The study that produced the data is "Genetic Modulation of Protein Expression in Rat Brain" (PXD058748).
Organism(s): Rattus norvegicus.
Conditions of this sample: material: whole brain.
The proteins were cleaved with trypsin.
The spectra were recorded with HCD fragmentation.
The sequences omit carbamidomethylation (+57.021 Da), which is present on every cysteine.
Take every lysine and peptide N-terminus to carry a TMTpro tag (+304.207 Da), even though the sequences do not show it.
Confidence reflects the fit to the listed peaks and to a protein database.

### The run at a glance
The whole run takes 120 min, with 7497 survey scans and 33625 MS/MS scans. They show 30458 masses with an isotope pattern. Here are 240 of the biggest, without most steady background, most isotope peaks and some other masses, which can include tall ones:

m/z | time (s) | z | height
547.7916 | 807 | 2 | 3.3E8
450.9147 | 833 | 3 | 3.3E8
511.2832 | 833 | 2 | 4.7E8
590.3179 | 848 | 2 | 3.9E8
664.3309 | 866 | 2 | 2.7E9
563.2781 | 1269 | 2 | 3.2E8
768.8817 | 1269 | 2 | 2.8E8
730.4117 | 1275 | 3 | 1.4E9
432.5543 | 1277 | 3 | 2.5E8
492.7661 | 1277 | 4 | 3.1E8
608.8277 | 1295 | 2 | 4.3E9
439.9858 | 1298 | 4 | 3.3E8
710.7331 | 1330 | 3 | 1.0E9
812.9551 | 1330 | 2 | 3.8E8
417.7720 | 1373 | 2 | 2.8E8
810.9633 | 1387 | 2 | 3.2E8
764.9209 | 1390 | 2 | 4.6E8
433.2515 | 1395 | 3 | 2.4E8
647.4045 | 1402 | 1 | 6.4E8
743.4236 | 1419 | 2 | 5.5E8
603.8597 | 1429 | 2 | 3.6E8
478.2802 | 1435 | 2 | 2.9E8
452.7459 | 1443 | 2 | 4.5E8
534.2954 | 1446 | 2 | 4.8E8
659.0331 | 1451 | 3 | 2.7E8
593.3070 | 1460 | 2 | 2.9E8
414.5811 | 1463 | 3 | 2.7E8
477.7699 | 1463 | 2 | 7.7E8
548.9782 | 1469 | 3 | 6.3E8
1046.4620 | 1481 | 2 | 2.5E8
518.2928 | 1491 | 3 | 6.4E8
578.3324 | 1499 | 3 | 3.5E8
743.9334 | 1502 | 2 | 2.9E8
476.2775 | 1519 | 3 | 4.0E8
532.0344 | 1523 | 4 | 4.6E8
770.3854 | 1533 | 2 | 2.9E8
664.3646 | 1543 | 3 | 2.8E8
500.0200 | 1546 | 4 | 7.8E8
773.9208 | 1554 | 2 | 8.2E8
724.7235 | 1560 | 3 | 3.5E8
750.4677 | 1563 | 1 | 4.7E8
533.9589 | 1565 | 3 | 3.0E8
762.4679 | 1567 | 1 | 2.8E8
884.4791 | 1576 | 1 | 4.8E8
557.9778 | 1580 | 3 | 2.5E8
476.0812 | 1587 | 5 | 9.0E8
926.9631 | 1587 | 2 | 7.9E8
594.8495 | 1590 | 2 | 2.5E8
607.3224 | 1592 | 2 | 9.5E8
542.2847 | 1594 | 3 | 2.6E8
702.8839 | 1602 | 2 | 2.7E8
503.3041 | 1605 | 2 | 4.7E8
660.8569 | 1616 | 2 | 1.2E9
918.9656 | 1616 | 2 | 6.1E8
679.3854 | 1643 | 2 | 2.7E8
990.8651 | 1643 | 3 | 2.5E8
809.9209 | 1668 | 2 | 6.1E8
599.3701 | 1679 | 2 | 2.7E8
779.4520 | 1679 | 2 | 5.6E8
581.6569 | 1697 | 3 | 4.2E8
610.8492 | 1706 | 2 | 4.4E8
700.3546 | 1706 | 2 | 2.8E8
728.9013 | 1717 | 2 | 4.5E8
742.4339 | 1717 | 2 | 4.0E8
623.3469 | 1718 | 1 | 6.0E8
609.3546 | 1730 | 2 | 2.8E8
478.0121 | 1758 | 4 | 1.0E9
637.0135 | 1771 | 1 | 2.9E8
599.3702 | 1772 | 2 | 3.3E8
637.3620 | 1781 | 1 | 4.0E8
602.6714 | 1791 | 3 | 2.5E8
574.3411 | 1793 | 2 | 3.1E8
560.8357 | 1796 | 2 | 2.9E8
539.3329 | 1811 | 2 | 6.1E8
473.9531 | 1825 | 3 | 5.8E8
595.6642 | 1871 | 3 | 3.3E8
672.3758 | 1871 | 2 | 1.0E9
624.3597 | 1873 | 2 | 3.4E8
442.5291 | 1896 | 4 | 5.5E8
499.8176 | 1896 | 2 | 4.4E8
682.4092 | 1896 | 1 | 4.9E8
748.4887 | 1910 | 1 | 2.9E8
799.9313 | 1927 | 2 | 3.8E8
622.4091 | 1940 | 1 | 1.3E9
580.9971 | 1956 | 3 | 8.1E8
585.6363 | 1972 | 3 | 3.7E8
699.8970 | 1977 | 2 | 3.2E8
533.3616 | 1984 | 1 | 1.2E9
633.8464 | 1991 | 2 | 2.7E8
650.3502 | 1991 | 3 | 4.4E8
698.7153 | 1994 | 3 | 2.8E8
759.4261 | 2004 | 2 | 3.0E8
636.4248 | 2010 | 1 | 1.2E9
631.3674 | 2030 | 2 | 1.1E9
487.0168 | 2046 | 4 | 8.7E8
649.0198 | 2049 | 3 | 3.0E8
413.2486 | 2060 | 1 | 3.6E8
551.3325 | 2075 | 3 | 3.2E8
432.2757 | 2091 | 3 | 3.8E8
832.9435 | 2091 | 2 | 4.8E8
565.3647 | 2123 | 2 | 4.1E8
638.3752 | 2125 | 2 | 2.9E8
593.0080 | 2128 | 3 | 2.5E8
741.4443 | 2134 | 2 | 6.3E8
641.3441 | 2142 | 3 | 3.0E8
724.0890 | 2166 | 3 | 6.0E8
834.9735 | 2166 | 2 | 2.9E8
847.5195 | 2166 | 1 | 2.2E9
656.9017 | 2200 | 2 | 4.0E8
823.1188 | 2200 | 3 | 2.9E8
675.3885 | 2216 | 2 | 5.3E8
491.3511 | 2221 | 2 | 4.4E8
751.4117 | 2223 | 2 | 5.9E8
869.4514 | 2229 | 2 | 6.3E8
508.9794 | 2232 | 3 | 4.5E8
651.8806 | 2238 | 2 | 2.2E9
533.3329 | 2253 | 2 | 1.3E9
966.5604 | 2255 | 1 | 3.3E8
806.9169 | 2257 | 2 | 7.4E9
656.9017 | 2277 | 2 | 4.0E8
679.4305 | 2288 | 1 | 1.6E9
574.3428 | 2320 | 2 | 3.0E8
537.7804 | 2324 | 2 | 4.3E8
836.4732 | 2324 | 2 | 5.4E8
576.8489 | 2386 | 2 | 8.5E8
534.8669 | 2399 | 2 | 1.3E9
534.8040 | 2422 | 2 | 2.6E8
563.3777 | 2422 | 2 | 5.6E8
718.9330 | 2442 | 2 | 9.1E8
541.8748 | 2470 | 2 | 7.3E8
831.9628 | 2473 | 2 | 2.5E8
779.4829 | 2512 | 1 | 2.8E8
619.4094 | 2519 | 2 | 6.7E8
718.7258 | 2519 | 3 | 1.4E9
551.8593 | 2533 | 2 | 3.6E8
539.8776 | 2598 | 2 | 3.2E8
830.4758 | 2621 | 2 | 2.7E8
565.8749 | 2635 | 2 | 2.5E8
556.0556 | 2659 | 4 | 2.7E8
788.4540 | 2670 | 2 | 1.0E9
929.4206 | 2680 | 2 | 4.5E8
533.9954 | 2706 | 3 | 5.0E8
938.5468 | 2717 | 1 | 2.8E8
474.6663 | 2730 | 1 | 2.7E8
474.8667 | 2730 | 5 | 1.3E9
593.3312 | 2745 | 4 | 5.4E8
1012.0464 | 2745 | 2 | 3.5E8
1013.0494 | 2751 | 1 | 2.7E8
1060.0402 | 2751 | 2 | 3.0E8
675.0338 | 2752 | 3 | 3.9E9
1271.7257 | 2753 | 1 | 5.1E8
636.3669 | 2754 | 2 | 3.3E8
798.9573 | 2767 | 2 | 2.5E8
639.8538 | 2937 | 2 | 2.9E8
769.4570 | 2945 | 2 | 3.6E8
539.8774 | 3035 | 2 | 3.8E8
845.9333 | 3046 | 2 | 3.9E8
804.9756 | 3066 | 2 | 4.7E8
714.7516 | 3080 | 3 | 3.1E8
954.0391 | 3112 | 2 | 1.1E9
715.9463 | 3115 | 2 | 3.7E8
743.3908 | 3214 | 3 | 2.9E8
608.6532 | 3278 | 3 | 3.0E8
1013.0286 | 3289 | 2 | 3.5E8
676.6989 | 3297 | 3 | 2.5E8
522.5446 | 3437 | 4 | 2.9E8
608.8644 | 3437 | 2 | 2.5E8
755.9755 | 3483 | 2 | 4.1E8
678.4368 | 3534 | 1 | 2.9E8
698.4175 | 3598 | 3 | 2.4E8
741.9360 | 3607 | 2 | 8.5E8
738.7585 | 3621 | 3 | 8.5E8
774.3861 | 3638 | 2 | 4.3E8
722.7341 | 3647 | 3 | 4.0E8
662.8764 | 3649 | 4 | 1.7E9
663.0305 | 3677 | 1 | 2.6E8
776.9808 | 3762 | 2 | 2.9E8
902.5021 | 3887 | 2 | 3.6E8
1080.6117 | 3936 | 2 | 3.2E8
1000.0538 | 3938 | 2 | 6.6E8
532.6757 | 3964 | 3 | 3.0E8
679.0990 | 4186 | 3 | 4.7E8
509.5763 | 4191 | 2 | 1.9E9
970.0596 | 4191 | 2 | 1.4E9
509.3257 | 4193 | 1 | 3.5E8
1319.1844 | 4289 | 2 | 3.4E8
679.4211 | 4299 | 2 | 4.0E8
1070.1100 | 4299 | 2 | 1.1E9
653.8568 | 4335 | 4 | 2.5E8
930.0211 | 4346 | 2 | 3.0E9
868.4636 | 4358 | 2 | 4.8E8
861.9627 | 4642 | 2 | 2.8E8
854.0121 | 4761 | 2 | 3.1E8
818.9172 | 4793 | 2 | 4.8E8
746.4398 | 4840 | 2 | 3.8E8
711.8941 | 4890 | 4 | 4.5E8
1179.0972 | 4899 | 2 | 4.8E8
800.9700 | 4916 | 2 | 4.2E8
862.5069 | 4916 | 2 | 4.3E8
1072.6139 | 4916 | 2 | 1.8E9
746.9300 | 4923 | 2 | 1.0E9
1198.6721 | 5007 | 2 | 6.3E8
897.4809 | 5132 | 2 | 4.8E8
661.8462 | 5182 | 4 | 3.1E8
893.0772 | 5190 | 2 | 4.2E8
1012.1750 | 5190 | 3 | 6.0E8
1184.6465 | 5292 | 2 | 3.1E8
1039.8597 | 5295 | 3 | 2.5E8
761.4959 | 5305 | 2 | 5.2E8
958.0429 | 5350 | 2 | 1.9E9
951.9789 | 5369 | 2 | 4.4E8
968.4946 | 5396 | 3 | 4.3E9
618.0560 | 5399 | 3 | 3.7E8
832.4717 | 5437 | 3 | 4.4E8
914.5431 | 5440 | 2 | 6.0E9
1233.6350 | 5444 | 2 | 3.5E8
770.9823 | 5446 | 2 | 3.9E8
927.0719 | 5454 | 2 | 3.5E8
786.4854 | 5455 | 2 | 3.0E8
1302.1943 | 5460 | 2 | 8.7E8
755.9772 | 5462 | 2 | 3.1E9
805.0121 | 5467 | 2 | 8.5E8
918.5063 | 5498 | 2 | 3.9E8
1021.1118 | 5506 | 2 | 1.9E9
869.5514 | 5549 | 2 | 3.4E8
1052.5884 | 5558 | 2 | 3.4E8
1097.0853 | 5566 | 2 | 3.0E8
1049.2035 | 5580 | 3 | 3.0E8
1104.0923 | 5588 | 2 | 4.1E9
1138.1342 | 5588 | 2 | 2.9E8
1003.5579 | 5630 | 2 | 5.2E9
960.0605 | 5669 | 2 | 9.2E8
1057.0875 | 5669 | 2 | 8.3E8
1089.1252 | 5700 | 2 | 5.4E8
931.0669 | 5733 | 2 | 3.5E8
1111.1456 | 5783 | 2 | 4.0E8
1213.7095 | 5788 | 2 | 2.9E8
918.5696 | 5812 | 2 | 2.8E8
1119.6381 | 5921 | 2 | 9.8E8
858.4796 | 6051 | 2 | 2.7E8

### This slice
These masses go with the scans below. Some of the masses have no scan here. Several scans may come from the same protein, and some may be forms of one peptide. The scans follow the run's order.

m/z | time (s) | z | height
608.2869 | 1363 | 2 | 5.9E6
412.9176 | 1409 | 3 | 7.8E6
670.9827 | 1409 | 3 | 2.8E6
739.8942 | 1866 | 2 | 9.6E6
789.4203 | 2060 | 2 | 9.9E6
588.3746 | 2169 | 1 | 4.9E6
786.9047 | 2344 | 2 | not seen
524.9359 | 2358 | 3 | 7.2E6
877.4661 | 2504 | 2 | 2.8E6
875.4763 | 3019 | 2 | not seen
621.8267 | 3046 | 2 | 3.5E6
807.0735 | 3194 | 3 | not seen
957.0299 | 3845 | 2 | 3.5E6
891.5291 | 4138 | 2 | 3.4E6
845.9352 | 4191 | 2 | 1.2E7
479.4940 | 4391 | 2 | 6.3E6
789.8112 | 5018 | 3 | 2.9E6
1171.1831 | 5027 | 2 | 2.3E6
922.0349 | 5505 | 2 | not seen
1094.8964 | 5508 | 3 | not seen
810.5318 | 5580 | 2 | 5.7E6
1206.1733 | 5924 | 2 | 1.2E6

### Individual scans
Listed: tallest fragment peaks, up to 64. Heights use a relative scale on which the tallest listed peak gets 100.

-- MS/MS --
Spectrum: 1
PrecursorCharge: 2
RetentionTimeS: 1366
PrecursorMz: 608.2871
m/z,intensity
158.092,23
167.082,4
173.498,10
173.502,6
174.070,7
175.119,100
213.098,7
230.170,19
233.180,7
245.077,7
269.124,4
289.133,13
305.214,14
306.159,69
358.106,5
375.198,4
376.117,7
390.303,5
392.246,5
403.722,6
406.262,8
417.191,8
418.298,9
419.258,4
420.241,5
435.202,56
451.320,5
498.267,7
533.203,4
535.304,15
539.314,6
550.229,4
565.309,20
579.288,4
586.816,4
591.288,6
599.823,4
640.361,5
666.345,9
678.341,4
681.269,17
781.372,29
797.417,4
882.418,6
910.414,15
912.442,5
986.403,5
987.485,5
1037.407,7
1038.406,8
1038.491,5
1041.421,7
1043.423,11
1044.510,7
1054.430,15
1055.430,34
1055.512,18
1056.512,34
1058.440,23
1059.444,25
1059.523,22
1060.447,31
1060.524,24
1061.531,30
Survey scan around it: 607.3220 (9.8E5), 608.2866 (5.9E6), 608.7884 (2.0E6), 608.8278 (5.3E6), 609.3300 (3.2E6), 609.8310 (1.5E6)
Sequence: TEMDEMR
Confidence in the match: very strong
Protein: MTCL family member 3 (Mtcl3, A0ABK0L8H3)
Assigned peaks: 158.092 = y1-NH3, 175.119 = y1, 245.077 = int DE, 289.133 = y2-NH3, 305.214 = cleaved tag, 306.159 = y2, 358.106 = int EMD-H2O, 376.117 = int EMD, 406.262 = b1, 417.191 = y3-H2O, 435.202 = y3, 533.203 = y4-NH3, 535.304 = b2, 550.229 = y4, 666.345 = b3, 681.269 = y5, 781.372 = b4, 882.418 = a5, 910.414 = b5

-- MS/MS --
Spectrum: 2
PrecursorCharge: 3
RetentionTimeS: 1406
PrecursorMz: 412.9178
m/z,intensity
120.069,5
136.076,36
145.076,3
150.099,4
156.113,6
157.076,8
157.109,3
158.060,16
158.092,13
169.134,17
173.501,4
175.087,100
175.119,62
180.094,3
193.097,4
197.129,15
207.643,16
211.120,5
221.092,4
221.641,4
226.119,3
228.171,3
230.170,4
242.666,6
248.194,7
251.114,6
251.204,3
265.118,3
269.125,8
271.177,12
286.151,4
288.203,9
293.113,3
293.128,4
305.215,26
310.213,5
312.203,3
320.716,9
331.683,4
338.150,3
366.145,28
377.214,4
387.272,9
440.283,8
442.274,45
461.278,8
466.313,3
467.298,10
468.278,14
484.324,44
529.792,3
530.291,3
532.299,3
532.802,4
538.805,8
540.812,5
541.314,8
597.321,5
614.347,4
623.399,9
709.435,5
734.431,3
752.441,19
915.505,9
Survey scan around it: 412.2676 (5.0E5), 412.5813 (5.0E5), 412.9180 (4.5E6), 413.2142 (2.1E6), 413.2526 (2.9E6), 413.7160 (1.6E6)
Sequence: YERPVLR
Confidence in the match: very strong
Protein: Mitochondrial fission factor (Mff, A0A0G2K2M2)
Assigned peaks: 136.076 = imm. Y, 157.109 = y1-H2O, 158.092 = y1-NH3, 175.119 = y1, 242.666 = y4²⁺, 271.177 = y2-NH3, 288.203 = y2, 305.215 = cleaved tag, 310.213 = int PVL, 312.203 = y5-NH3²⁺, 320.716 = y5²⁺, 377.214 = b3²⁺, 387.272 = y3, 440.283 = a1, 466.313 = y4-H2O, 467.298 = y4-NH3, 468.278 = b1, 484.324 = y4, 597.321 = b2, 623.399 = y5-NH3, 752.441 = y6-NH3

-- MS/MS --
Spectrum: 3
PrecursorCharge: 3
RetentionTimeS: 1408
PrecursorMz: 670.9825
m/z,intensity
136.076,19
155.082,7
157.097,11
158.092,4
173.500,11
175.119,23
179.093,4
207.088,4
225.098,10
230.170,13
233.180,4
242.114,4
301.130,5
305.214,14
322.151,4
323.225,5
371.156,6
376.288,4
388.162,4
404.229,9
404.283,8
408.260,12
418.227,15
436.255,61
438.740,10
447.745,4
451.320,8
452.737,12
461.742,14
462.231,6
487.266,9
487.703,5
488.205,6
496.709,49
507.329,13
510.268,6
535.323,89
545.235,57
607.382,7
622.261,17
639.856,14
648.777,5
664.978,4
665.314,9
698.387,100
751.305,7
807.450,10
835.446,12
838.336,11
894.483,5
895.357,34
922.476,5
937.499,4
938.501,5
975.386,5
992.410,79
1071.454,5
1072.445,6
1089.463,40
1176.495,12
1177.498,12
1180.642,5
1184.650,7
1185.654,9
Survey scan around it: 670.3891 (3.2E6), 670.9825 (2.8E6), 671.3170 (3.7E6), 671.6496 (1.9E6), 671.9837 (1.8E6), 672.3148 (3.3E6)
Sequence: MVYHSPPGSECASER
Confidence in the match: very strong
Protein: Ankyrin-3 (Ank3, O70511)
Assigned peaks: 136.076 = imm. Y, 155.082 = int PG, 158.092 = y1-NH3, 175.119 = y1, 207.088 = int HS-H2O, 225.098 = int HS, 242.114 = int PGS, 301.130 = int YH, 305.214 = cleaved tag, 322.151 = int HSP, 371.156 = int PGSE, 388.162 = int YHS, 408.260 = a1, 418.227 = b4²⁺, 436.255 = b1, 452.737 = b5-H2O²⁺, 461.742 = b5²⁺, 462.231 = y4, 487.703 = y9-H2O²⁺, 488.205 = y9-H2O²⁺ 13C, 496.709 = y9²⁺, 507.329 = a2, 510.268 = b6²⁺, 535.323 = b2, 545.235 = y10²⁺, 622.261 = y5, 664.978 = parent-H2O³⁺, 665.314 = parent-H2O³⁺ 13C, 698.387 = b3, 751.305 = y6, 807.450 = a4, 835.446 = b4, 838.336 = y7, 894.483 = a5, 895.357 = y8, 922.476 = b5, 975.386 = y9-NH3, 992.410 = y9, 1071.454 = y10-H2O, 1072.445 = y10-NH3, 1089.463 = y10, 1176.495 = y11, 1177.498 = y11 13C

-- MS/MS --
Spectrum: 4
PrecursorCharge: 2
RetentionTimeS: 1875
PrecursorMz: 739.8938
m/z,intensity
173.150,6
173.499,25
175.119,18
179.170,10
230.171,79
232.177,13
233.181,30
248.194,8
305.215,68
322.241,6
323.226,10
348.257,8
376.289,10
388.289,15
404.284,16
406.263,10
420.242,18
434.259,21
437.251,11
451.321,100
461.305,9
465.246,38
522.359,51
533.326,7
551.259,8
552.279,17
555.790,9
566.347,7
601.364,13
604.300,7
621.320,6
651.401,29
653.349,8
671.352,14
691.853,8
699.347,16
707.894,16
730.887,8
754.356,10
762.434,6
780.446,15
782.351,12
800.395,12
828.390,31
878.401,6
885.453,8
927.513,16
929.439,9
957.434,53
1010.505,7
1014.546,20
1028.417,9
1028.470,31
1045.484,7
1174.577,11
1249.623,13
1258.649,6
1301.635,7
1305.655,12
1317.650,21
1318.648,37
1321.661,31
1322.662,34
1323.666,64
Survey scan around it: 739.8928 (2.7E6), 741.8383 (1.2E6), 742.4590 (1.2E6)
Sequence: CSFEEAK
Confidence in the match: very strong
Protein: Serine/threonine-protein phosphatase 2B catalytic subunit beta isoform (Ppp3cb, P20651)
Assigned peaks: 305.215 = cleaved tag, 437.251 = a1, 451.321 = y1, 465.246 = b1, 522.359 = y2, 552.279 = b2, 651.401 = y3, 671.352 = a3, 699.347 = b3, 730.887 = parent-H2O²⁺, 762.434 = y4-H2O, 780.446 = y4, 800.395 = a4, 828.390 = b4, 927.513 = y5, 929.439 = a5, 957.434 = b5, 1014.546 = y6, 1028.470 = b6

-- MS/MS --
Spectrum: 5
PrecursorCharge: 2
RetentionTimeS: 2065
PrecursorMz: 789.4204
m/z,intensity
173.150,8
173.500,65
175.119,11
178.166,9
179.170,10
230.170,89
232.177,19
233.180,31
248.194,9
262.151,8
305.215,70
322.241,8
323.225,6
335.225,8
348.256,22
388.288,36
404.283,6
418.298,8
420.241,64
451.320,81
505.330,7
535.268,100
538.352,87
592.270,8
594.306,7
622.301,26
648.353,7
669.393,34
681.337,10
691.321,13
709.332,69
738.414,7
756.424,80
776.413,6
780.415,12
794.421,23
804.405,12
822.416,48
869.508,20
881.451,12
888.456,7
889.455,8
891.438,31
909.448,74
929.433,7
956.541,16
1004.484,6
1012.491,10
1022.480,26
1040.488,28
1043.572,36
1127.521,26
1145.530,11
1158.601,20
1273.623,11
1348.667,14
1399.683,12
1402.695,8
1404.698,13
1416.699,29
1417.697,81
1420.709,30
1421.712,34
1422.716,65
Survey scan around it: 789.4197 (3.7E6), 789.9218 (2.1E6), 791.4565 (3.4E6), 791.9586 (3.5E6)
Sequence: DDSSLSMSK
Confidence in the match: very strong
Protein: Oxysterol-binding protein (Osbpl8, A0A0G2JXN8)
Assigned peaks: 305.215 = cleaved tag, 420.241 = b1, 451.320 = y1, 535.268 = b2, 538.352 = y2, 594.306 = a3, 622.301 = b3, 669.393 = y3, 681.337 = a4, 691.321 = b4-H2O, 709.332 = b4, 738.414 = y4-H2O, 756.424 = y4, 780.415 = parent-H2O²⁺, 794.421 = a5, 804.405 = b5-H2O, 822.416 = b5, 869.508 = y5, 881.451 = a6, 891.438 = b6-H2O, 909.448 = b6, 956.541 = y6, 1012.491 = a7, 1022.480 = b7-H2O, 1040.488 = b7, 1043.572 = y7, 1127.521 = b8, 1158.601 = y8

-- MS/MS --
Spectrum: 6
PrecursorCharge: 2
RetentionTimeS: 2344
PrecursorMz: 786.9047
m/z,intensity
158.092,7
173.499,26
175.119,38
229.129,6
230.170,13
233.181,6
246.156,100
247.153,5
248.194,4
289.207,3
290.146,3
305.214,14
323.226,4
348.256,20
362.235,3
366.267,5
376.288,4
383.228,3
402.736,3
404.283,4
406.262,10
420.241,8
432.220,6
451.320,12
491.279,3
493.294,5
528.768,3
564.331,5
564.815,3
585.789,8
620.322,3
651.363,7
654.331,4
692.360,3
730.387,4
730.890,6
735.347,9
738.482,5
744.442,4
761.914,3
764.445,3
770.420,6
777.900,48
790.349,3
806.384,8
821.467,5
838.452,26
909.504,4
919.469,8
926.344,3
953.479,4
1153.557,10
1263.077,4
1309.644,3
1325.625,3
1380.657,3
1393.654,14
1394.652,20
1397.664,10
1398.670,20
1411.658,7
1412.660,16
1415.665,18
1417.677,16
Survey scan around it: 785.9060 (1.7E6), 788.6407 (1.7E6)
Sequence: DAEDALHNLDR
Confidence in the match: strong
Protein: Serine and arginine rich splicing factor 10 (Srsf10, A0A8I6A795)
Assigned peaks: 158.092 = y1-NH3, 175.119 = y1, 290.146 = y2, 305.214 = cleaved tag, 420.241 = b1, 491.279 = b2, 528.768 = b7²⁺, 585.789 = b8²⁺, 620.322 = b3, 654.331 = y5, 735.347 = b4, 777.900 = parent-H2O²⁺, 806.384 = b5, 838.452 = y7, 919.469 = b6, 953.479 = y8, 1153.557 = y10, 1398.670 = b10

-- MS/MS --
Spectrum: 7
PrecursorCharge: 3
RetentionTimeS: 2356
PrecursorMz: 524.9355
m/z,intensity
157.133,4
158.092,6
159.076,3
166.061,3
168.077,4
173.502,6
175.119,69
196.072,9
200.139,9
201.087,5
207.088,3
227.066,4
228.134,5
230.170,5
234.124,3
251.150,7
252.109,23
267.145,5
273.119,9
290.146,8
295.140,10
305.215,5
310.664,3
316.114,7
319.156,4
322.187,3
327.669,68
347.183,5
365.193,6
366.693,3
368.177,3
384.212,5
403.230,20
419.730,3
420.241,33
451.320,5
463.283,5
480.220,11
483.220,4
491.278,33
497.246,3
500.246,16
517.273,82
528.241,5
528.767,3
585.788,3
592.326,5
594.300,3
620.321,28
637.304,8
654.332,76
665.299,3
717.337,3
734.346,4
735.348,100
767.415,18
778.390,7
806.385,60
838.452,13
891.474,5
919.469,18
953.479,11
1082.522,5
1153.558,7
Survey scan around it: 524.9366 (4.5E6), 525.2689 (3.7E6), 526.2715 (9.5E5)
The same neutral mass as scan 6, at another charge and at about the same time. The peaks in common include that scan's b7²⁺, b8²⁺, y1, y2, y5, y7, y8 and y10.
Sequence: DAEDALHNLDR
Confidence in the match: very strong
Protein: Serine and arginine rich splicing factor 10 (Srsf10, A0A8I6A795)
Assigned peaks: 158.092 = y1-NH3, 175.119 = y1, 200.139 = int NL-CO, 201.087 = int AE, 228.134 = int NL, 251.150 = int LH, 252.109 = int HN, 273.119 = y2-NH3, 290.146 = y2, 305.215 = cleaved tag, 316.114 = int AED, 319.156 = y5-NH3²⁺, 322.187 = int ALH, 327.669 = y5²⁺, 365.193 = int LHN, 384.212 = y6²⁺, 403.230 = y3, 419.730 = y7²⁺, 420.241 = b1, 463.283 = a2, 480.220 = int HNLD, 491.278 = b2, 500.246 = y4-NH3, 517.273 = y4, 528.767 = b7²⁺, 585.788 = b8²⁺, 592.326 = a3, 620.321 = b3, 637.304 = y5-NH3, 654.332 = y5, 717.337 = b4-H2O, 735.348 = b4, 767.415 = y6, 778.390 = a5, 806.385 = b5, 838.452 = y7, 891.474 = a6, 919.469 = b6, 953.479 = y8, 1082.522 = y9, 1153.558 = y10

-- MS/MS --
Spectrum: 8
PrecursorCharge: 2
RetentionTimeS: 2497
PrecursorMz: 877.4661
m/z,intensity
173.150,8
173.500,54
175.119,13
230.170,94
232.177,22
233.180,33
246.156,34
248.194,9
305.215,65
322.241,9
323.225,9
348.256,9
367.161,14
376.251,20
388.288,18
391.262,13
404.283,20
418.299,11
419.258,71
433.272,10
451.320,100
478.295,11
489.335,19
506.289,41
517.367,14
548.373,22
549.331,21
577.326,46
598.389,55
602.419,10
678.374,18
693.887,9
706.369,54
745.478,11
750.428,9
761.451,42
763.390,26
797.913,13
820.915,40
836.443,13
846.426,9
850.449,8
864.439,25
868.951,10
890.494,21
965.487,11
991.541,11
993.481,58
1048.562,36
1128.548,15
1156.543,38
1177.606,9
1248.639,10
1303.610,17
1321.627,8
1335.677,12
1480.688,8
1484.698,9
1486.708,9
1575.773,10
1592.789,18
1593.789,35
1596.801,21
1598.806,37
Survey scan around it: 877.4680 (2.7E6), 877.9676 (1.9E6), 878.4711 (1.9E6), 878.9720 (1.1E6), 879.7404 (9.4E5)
Sequence: NSAEGTEYFK
Confidence in the match: very strong
Protein: WASH complex subunit 4 (Washc4, A0ABK0LHS6)
Assigned peaks: 305.215 = cleaved tag, 391.262 = a1, 419.258 = b1, 451.320 = y1, 478.295 = a2, 506.289 = b2, 549.331 = a3, 577.326 = b3, 598.389 = y2, 678.374 = a4, 706.369 = b4, 761.451 = y3, 763.390 = b5, 836.443 = a6, 846.426 = b6-H2O, 864.439 = b6, 868.951 = parent-NH3²⁺, 890.494 = y4, 965.487 = a7, 991.541 = y5, 993.481 = b7, 1048.562 = y6, 1128.548 = a8, 1156.543 = b8, 1177.606 = y7, 1248.639 = y8, 1303.610 = b9, 1335.677 = y9

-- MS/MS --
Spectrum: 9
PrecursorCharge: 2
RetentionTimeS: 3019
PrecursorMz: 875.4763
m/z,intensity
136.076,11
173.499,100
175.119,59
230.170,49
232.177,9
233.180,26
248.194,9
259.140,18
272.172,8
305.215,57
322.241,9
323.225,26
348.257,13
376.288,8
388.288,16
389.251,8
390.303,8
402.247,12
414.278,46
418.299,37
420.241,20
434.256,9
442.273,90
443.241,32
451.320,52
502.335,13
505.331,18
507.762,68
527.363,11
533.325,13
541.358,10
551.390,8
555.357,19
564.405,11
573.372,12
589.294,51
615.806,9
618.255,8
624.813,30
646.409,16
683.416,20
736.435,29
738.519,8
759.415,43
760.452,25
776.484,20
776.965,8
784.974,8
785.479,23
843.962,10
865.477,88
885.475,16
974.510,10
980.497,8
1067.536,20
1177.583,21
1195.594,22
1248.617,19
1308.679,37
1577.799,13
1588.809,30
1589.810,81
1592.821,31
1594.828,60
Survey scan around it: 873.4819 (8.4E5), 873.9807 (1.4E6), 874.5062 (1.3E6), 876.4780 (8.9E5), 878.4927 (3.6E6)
Sequence: HLQSDEYALLTR
Confidence in the match: very strong
Protein: Synaptic vesicle glycoprotein 2C (Sv2c, Q9Z2I6)
Assigned peaks: 136.076 = imm. Y, 175.119 = y1, 259.140 = y2-NH3, 305.215 = cleaved tag, 389.251 = y3, 414.278 = a1, 442.273 = b1, 502.335 = y4, 507.762 = b6²⁺, 527.363 = a2, 555.357 = b2, 573.372 = y5, 589.294 = b7²⁺, 615.806 = b8-H2O²⁺, 624.813 = b8²⁺, 683.416 = b3, 736.435 = y6, 865.477 = y7, 885.475 = b5, 980.497 = y8, 1067.536 = y9, 1177.583 = b7, 1195.594 = y10, 1248.617 = b8, 1308.679 = y11

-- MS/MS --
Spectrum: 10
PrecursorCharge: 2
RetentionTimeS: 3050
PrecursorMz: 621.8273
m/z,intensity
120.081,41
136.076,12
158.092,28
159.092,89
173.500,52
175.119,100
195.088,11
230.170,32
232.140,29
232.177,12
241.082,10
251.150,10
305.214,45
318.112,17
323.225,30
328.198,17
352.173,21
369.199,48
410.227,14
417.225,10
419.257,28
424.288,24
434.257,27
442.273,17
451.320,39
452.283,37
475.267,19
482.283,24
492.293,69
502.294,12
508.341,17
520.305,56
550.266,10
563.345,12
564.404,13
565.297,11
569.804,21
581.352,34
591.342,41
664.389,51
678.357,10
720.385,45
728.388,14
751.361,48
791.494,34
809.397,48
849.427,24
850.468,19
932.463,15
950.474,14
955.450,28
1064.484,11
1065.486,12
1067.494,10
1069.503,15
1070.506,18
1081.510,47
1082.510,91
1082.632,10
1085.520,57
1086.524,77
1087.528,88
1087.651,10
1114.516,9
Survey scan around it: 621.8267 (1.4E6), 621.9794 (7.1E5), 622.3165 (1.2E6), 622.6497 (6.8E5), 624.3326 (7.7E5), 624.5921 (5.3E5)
Sequence: EMGEFGLR
Confidence in the match: very strong
Protein: Retinal dehydrogenase 2 (Aldh1a2, Q63639)
Assigned peaks: 120.081 = imm. F, 158.092 = y1-NH3, 175.119 = y1, 305.214 = cleaved tag, 318.112 = int MGE, 328.198 = y3-NH3, 434.257 = b1, 475.267 = y4-NH3, 492.293 = y4, 565.297 = b2, 678.357 = y6, 751.361 = b4, 809.397 = y7, 955.450 = b6

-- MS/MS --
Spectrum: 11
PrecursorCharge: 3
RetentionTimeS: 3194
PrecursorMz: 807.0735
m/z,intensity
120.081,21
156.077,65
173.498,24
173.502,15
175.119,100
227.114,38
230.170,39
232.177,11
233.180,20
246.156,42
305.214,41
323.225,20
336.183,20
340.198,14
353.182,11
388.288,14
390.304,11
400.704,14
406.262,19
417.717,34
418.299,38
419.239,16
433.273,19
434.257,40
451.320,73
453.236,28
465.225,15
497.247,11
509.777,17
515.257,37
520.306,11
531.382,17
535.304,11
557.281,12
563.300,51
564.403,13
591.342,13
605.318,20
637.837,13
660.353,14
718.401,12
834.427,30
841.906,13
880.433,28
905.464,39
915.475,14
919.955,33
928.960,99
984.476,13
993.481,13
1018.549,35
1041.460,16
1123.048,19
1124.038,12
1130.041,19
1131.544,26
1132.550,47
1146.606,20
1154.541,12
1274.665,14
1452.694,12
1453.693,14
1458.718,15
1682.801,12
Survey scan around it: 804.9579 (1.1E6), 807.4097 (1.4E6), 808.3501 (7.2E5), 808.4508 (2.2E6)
Sequence: EEPPGTFSVIEEERPQDR
Confidence in the match: very strong
Protein: Anaphase-promoting complex subunit 2 (Anapc2, F7EWF8)
Assigned peaks: 120.081 = imm. F, 175.119 = y1, 305.214 = cleaved tag, 336.183 = y5²⁺, 353.182 = int PPGT, 400.704 = y6²⁺, 406.262 = a1, 434.257 = b1, 465.225 = y7²⁺, 497.247 = y4-H2O, 515.257 = y4, 535.304 = a2, 563.300 = b2, 660.353 = b3, 880.433 = y15²⁺, 915.475 = b6, 919.955 = y16-H2O²⁺, 928.960 = y16²⁺, 984.476 = y17-H2O²⁺, 993.481 = y17²⁺, 1041.460 = y8-NH3, 1123.048 = b17²⁺, 1154.541 = y9-NH3

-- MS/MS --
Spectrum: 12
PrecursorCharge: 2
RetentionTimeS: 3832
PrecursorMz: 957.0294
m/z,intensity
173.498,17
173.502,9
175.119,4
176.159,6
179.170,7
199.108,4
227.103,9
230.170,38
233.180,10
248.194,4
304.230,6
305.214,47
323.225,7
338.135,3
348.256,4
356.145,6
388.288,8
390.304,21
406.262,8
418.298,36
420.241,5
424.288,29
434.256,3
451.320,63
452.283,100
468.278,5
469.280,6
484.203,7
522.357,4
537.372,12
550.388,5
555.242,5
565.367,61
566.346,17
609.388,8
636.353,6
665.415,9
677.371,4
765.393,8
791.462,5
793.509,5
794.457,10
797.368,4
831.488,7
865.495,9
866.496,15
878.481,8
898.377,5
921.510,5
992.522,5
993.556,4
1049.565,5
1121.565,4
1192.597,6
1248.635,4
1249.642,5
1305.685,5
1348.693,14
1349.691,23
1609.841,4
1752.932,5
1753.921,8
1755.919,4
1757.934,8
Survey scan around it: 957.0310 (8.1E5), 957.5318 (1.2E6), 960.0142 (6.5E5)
Sequence: FLPEEQAEVDK
Confidence in the match: very strong
Protein: MTOR-associated protein MEAK7 (Meak7, A0ABK0LQB5)
Assigned peaks: 199.108 = int PE-CO, 227.103 = int PE, 305.214 = cleaved tag, 338.135 = int PEE-H2O, 356.145 = int PEE, 424.288 = a1, 451.320 = y1, 452.283 = b1, 484.203 = int PEEQ, 537.372 = a2, 555.242 = int PEEQA, 565.367 = b2, 566.346 = y2, 665.415 = y3, 791.462 = b4, 794.457 = y4, 865.495 = y5, 993.556 = y6, 1248.635 = b8, 1249.642 = b8 13C, 1348.693 = y9

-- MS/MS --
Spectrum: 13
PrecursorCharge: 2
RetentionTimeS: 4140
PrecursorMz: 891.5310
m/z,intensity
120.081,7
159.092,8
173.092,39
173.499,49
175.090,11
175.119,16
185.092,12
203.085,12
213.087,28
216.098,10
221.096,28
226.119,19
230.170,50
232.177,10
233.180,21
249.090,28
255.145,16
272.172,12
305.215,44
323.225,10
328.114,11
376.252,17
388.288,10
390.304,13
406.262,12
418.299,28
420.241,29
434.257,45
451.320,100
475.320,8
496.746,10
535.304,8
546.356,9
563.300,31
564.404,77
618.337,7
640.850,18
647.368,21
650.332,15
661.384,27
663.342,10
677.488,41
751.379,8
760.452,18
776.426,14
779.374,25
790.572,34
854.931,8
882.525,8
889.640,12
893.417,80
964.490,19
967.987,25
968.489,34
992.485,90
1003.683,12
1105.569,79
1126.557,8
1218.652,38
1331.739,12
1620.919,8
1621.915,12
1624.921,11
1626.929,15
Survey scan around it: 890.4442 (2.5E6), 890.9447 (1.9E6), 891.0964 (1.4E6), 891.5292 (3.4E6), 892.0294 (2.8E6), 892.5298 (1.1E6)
Sequence: EESENVLILK
Confidence in the match: very strong
Protein: a variant or close relative of Serine/threonine-protein phosphatase 2B catalytic subunit beta isoform (Ppp3cb, P20651)
Assigned peaks: 305.215 = cleaved tag, 406.262 = a1, 434.257 = b1, 451.320 = y1, 535.304 = a2, 563.300 = b2, 564.404 = y2, 650.332 = b3, 677.488 = y3, 751.379 = a4, 779.374 = b4, 790.572 = y4, 882.525 = parent-H2O²⁺, 889.640 = y5, 893.417 = b5, 964.490 = a6, 992.485 = b6, 1003.683 = y6, 1105.569 = b7, 1218.652 = b8, 1331.739 = b9

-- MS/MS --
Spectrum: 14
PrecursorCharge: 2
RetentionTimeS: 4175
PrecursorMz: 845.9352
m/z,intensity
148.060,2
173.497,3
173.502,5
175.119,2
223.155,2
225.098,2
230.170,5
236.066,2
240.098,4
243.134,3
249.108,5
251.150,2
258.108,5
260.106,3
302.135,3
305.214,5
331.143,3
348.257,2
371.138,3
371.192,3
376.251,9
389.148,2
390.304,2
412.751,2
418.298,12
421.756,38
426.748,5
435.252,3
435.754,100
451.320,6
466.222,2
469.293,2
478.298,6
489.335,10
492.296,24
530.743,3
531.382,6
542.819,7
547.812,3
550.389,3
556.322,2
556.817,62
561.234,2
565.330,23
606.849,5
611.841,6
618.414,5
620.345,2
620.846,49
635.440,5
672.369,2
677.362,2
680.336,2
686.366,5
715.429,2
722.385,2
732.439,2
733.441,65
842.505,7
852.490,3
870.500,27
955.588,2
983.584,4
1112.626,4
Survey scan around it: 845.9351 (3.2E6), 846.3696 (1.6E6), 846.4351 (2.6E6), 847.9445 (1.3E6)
Sequence: LLSDHIEQMATE
Confidence in the match: very strong
Protein: SBF1/SBF2 domain-containing protein (6430548M08Rikl, A6IZL7)
Assigned peaks: 148.060 = y1, 223.155 = int HI-CO, 240.098 = int EQ-H2O, 243.134 = int IE, 249.108 = y2, 251.150 = int HI, 258.108 = int EQ, 260.106 = int QM, 302.135 = y3-H2O, 305.214 = cleaved tag, 331.143 = int QMA, 371.138 = int EQM-H2O, 371.192 = int IEQ, 389.148 = int EQM, 390.304 = a1, 418.298 = b1, 492.296 = b6²⁺, 531.382 = b2, 547.812 = b7-H2O²⁺, 556.817 = b7²⁺, 561.234 = y5-H2O, 611.841 = b8-H2O²⁺, 618.414 = b3, 620.846 = b8²⁺, 677.362 = b9-H2O²⁺, 686.366 = b9²⁺, 715.429 = b4-H2O, 733.441 = b4, 842.505 = a5, 852.490 = b5-H2O, 870.500 = b5, 955.588 = a6, 983.584 = b6, 1112.626 = b7

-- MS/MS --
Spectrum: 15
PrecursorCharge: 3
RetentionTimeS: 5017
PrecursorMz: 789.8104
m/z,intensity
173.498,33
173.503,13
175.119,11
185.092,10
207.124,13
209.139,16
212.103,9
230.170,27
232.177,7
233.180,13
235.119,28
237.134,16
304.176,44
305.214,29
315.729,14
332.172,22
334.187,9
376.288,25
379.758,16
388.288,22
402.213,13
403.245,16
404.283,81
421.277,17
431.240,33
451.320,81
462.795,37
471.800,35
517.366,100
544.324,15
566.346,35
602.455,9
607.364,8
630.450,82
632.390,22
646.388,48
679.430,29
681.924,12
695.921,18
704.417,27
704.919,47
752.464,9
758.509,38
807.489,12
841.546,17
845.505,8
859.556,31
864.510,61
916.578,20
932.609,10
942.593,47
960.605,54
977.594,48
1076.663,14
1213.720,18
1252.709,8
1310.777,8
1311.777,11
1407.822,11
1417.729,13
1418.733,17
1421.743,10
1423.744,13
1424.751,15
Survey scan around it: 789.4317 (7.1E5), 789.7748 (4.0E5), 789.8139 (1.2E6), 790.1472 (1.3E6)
Sequence: VLLQTTPPHVIGQLDK
Confidence in the match: very strong
Protein: Zinc transporter 6 (Slc30a6, A0A8J8YBF1)
Assigned peaks: 207.124 = int PH-CO, 209.139 = int HV-CO, 235.119 = int PH, 237.134 = int HV, 305.214 = cleaved tag, 332.172 = int PPH, 334.187 = int PHV, 376.288 = a1, 404.283 = b1, 431.240 = int PPHV, 451.320 = y1, 517.366 = b2, 544.324 = int PPHVI, 566.346 = y2, 602.455 = a3, 607.364 = y8²⁺, 630.450 = b3, 646.388 = b9²⁺, 679.430 = y3, 695.921 = b10²⁺, 704.417 = y10²⁺, 704.919 = y10²⁺ 13C, 752.464 = b11²⁺, 758.509 = b4, 807.489 = y4, 841.546 = b5-H2O, 859.556 = b5, 864.510 = y5, 932.609 = a6, 942.593 = b6-H2O, 960.605 = b6, 977.594 = y6, 1076.663 = y7, 1213.720 = y8, 1310.777 = y9, 1311.777 = y9 13C, 1407.822 = y10

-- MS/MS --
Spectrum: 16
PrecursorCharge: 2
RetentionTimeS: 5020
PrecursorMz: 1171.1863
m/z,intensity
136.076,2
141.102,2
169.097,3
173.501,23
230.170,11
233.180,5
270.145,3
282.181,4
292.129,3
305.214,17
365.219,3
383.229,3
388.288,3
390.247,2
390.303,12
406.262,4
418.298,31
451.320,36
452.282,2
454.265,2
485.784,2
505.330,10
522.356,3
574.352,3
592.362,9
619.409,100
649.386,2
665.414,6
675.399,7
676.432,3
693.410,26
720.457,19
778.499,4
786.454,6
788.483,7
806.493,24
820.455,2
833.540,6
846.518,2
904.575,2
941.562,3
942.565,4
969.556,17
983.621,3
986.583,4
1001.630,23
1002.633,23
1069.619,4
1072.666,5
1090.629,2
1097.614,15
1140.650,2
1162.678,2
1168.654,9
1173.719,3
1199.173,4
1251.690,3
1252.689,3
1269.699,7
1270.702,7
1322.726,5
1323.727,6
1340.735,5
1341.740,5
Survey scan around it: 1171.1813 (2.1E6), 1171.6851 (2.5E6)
Sequence: ISSTLYQATAPALTPAK
Confidence in the match: very strong
Protein: Dolichyl-diphosphooligosaccharide--protein glycosyltransferase subunit KCP2 (Krtcap2, B2RZC9)
Assigned peaks: 136.076 = imm. Y, 141.102 = int AP-CO, 169.097 = int AP, 270.145 = int TAP, 282.181 = int PAL, 292.129 = int YQ, 305.214 = cleaved tag, 383.229 = int PALT, 390.303 = a1, 418.298 = b1, 451.320 = y1, 505.330 = b2, 522.356 = y2, 574.352 = b3-H2O, 592.362 = b3, 619.409 = y3, 665.414 = a4, 675.399 = b4-H2O, 693.410 = b4, 720.457 = y4, 778.499 = a5, 788.483 = b5-H2O, 806.493 = b5, 833.540 = y5, 904.575 = y6, 941.562 = a6, 942.565 = a6 13C, 969.556 = b6, 983.621 = y7-H2O, 1001.630 = y7, 1002.633 = y7 13C, 1069.619 = a7, 1072.666 = y8, 1097.614 = b7, 1140.650 = a8, 1162.678 = parent-NH3²⁺, 1168.654 = b8, 1173.719 = y9, 1251.690 = b9-H2O, 1252.689 = b9-H2O 13C, 1269.699 = b9, 1270.702 = b9 13C, 1322.726 = b10-H2O, 1323.727 = b10-H2O 13C, 1340.735 = b10, 1341.740 = b10 13C

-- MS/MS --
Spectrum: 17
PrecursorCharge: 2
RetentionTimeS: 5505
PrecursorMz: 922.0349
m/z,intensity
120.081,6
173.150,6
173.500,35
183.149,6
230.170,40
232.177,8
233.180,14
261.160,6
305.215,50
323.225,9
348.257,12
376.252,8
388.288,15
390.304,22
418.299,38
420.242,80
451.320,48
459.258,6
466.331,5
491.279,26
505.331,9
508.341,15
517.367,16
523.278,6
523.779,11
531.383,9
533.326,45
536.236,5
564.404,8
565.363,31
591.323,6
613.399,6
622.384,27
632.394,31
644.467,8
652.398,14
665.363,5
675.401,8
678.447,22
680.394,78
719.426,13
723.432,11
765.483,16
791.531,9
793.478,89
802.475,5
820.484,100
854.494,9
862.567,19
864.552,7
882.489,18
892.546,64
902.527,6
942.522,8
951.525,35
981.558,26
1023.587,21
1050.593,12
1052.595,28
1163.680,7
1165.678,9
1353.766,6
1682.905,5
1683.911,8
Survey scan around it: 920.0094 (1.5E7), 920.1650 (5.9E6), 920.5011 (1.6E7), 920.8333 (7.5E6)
Sequence: DIFLVMPTGGGK
Confidence in the match: very strong
Protein: ATP-dependent DNA helicase Q1 (Recql, Q6AYJ1)
Assigned peaks: 120.081 = imm. F, 261.160 = int IF, 305.215 = cleaved tag, 420.242 = b1, 451.320 = y1, 505.331 = a2, 508.341 = y2, 533.326 = b2, 565.363 = y3, 622.384 = y4, 652.398 = a3, 680.394 = b3, 723.432 = y5, 765.483 = a4, 793.478 = b4, 802.475 = y6-H2O, 820.484 = y6, 864.552 = a5, 892.546 = b5, 951.525 = y7, 1023.587 = b6, 1050.593 = y8, 1163.680 = y9

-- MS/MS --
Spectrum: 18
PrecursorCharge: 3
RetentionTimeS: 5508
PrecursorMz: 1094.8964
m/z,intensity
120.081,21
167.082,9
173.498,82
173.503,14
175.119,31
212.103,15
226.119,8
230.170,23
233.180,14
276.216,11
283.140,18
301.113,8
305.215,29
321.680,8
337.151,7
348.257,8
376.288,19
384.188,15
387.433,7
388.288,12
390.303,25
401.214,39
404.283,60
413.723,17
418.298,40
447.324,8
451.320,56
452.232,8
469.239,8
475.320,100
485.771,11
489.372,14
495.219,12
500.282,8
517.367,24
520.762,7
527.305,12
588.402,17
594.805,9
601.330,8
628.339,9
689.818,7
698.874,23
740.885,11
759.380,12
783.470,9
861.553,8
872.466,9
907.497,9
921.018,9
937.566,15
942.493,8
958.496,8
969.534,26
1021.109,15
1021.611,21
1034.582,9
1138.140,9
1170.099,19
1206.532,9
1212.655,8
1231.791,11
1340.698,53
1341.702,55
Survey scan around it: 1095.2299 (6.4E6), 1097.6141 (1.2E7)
Sequence: VAPPNADLEQGFQDGVPNASVIMQVPER
Confidence in the match: strong
Protein: Mitochondrial fission factor (Mff, A0A0G2K2M2)
Assigned peaks: 120.081 = imm. F, 175.119 = y1, 283.140 = int PNA, 301.113 = int NAD, 305.215 = cleaved tag, 376.288 = a1, 384.188 = y3-NH3, 401.214 = y3, 404.283 = b1, 447.324 = a2, 469.239 = int PNASV, 475.320 = b2, 495.219 = int PPNAD, 500.282 = y4, 628.339 = y5, 759.380 = y6, 783.470 = b5, 872.466 = y7, 969.534 = b7, 1340.698 = y12, 1341.702 = y12 13C

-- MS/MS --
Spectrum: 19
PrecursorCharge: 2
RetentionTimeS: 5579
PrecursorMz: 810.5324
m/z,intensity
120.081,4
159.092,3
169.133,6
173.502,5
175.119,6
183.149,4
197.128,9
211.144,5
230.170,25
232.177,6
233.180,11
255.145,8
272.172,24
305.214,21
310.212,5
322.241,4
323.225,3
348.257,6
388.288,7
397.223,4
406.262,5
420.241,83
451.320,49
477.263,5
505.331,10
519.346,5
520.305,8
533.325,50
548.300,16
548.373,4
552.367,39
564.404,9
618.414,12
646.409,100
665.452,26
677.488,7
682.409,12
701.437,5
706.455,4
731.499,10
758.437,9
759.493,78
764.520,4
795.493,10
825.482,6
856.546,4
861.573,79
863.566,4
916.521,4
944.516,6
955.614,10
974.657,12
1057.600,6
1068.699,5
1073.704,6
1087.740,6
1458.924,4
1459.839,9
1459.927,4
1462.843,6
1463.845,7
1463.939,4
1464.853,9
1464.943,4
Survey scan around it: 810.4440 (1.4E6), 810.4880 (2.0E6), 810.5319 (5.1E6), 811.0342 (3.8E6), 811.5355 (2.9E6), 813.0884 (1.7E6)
Sequence: DILLPVITK
Confidence in the match: very strong
Protein: Dedicator of cytokinesis 2 (Dock2, A0A8I5ZRT6)
Assigned peaks: 169.133 = int PV-CO, 183.149 = int LP-CO, 197.128 = int PV, 211.144 = int LP, 305.214 = cleaved tag, 310.212 = int LPV, 420.241 = b1, 451.320 = y1, 505.331 = a2, 533.325 = b2, 552.367 = y2, 618.414 = a3, 646.409 = b3, 665.452 = y3, 731.499 = a4, 759.493 = b4, 764.520 = y4, 856.546 = b5, 861.573 = y5, 955.614 = b6, 974.657 = y6, 1068.699 = b7, 1087.740 = y7

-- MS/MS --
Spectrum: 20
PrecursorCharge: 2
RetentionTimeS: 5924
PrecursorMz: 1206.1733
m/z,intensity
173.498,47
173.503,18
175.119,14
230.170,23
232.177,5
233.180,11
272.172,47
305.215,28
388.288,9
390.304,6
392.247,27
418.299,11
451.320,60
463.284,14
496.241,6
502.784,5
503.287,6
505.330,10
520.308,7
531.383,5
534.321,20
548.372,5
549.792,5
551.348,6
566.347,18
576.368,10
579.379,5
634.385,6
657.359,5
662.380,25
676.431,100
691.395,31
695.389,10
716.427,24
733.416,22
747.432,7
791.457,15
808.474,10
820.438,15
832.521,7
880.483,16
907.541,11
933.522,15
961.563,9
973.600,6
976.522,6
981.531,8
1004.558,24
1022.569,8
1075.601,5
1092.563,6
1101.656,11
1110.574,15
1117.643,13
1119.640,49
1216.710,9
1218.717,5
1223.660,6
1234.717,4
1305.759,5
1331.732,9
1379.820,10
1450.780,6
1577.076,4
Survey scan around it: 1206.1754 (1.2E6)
Sequence: SAAQAFTELLNGLDPQK
Confidence in the match: very strong
Protein: E3 ubiquitin-protein ligase TTC3 (Ttc3, D3ZSP7)
Assigned peaks: 305.215 = cleaved tag, 392.247 = b1, 451.320 = y1, 463.284 = b2, 534.321 = b3, 579.379 = y2, 634.385 = a4, 662.380 = b4, 676.431 = y3, 733.416 = b5, 791.457 = y4, 880.483 = b6, 961.563 = y6, 981.531 = b7, 1075.601 = y7, 1092.563 = b8-H2O, 1110.574 = b8, 1223.660 = b9, 1450.780 = b11

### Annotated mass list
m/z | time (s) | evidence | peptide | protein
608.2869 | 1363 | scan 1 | TEMDEMR | Mtcl3
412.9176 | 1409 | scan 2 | YERPVLR | Mff
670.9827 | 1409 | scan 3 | MVYHSPPGSECASER | Ank3
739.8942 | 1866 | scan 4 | CSFEEAK | Ppp3cb
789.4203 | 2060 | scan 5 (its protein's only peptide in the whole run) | DDSSLSMSK | Osbpl8 (rests on one peptide)
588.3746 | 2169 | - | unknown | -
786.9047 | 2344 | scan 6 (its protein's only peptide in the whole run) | DAEDALHNLDR | Srsf10 (rests on one peptide)
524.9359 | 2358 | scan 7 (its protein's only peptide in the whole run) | DAEDALHNLDR | Srsf10 (rests on one peptide)
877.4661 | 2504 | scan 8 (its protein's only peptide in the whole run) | NSAEGTEYFK | Washc4 (rests on one peptide)
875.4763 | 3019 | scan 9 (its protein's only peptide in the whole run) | HLQSDEYALLTR | Sv2c (rests on one peptide)
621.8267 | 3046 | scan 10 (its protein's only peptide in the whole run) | EMGEFGLR | Aldh1a2 (rests on one peptide)
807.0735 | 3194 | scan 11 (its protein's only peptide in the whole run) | EEPPGTFSVIEEERPQDR | Anapc2 (rests on one peptide)
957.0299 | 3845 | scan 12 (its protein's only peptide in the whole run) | FLPEEQAEVDK | Meak7 (rests on one peptide)
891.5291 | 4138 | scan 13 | EESENVLILK | a variant or close relative of Ppp3cb
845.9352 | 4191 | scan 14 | LLSDHIEQMATE | SBF1/SBF2 domain-containing protein (A6IZL7)
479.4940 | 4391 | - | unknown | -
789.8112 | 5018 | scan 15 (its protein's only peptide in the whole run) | VLLQTTPPHVIGQLDK | Slc30a6 (rests on one peptide)
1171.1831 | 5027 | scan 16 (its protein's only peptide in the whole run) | ISSTLYQATAPALTPAK | Krtcap2 (rests on one peptide)
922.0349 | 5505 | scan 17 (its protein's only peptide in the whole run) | DIFLVMPTGGGK | Recql (rests on one peptide)
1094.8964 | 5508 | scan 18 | VAPPNADLEQGFQDGVPNASVIMQVPER | Mff
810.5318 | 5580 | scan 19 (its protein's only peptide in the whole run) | DILLPVITK | Dock2 (rests on one peptide)
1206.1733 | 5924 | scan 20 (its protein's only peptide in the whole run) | SAAQAFTELLNGLDPQK | Ttc3 (rests on one peptide)

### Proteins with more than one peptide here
- Scans 2 and 18: 2 peptides of Mitochondrial fission factor (Mff, A0A0G2K2M2). These scans cover residues 55-82 and 260-266 of its 353 residues.
- Scans 4 and 13: 2 peptides of Serine/threonine-protein phosphatase 2B catalytic subunit beta isoform (Ppp3cb, P20651) or of its close relatives.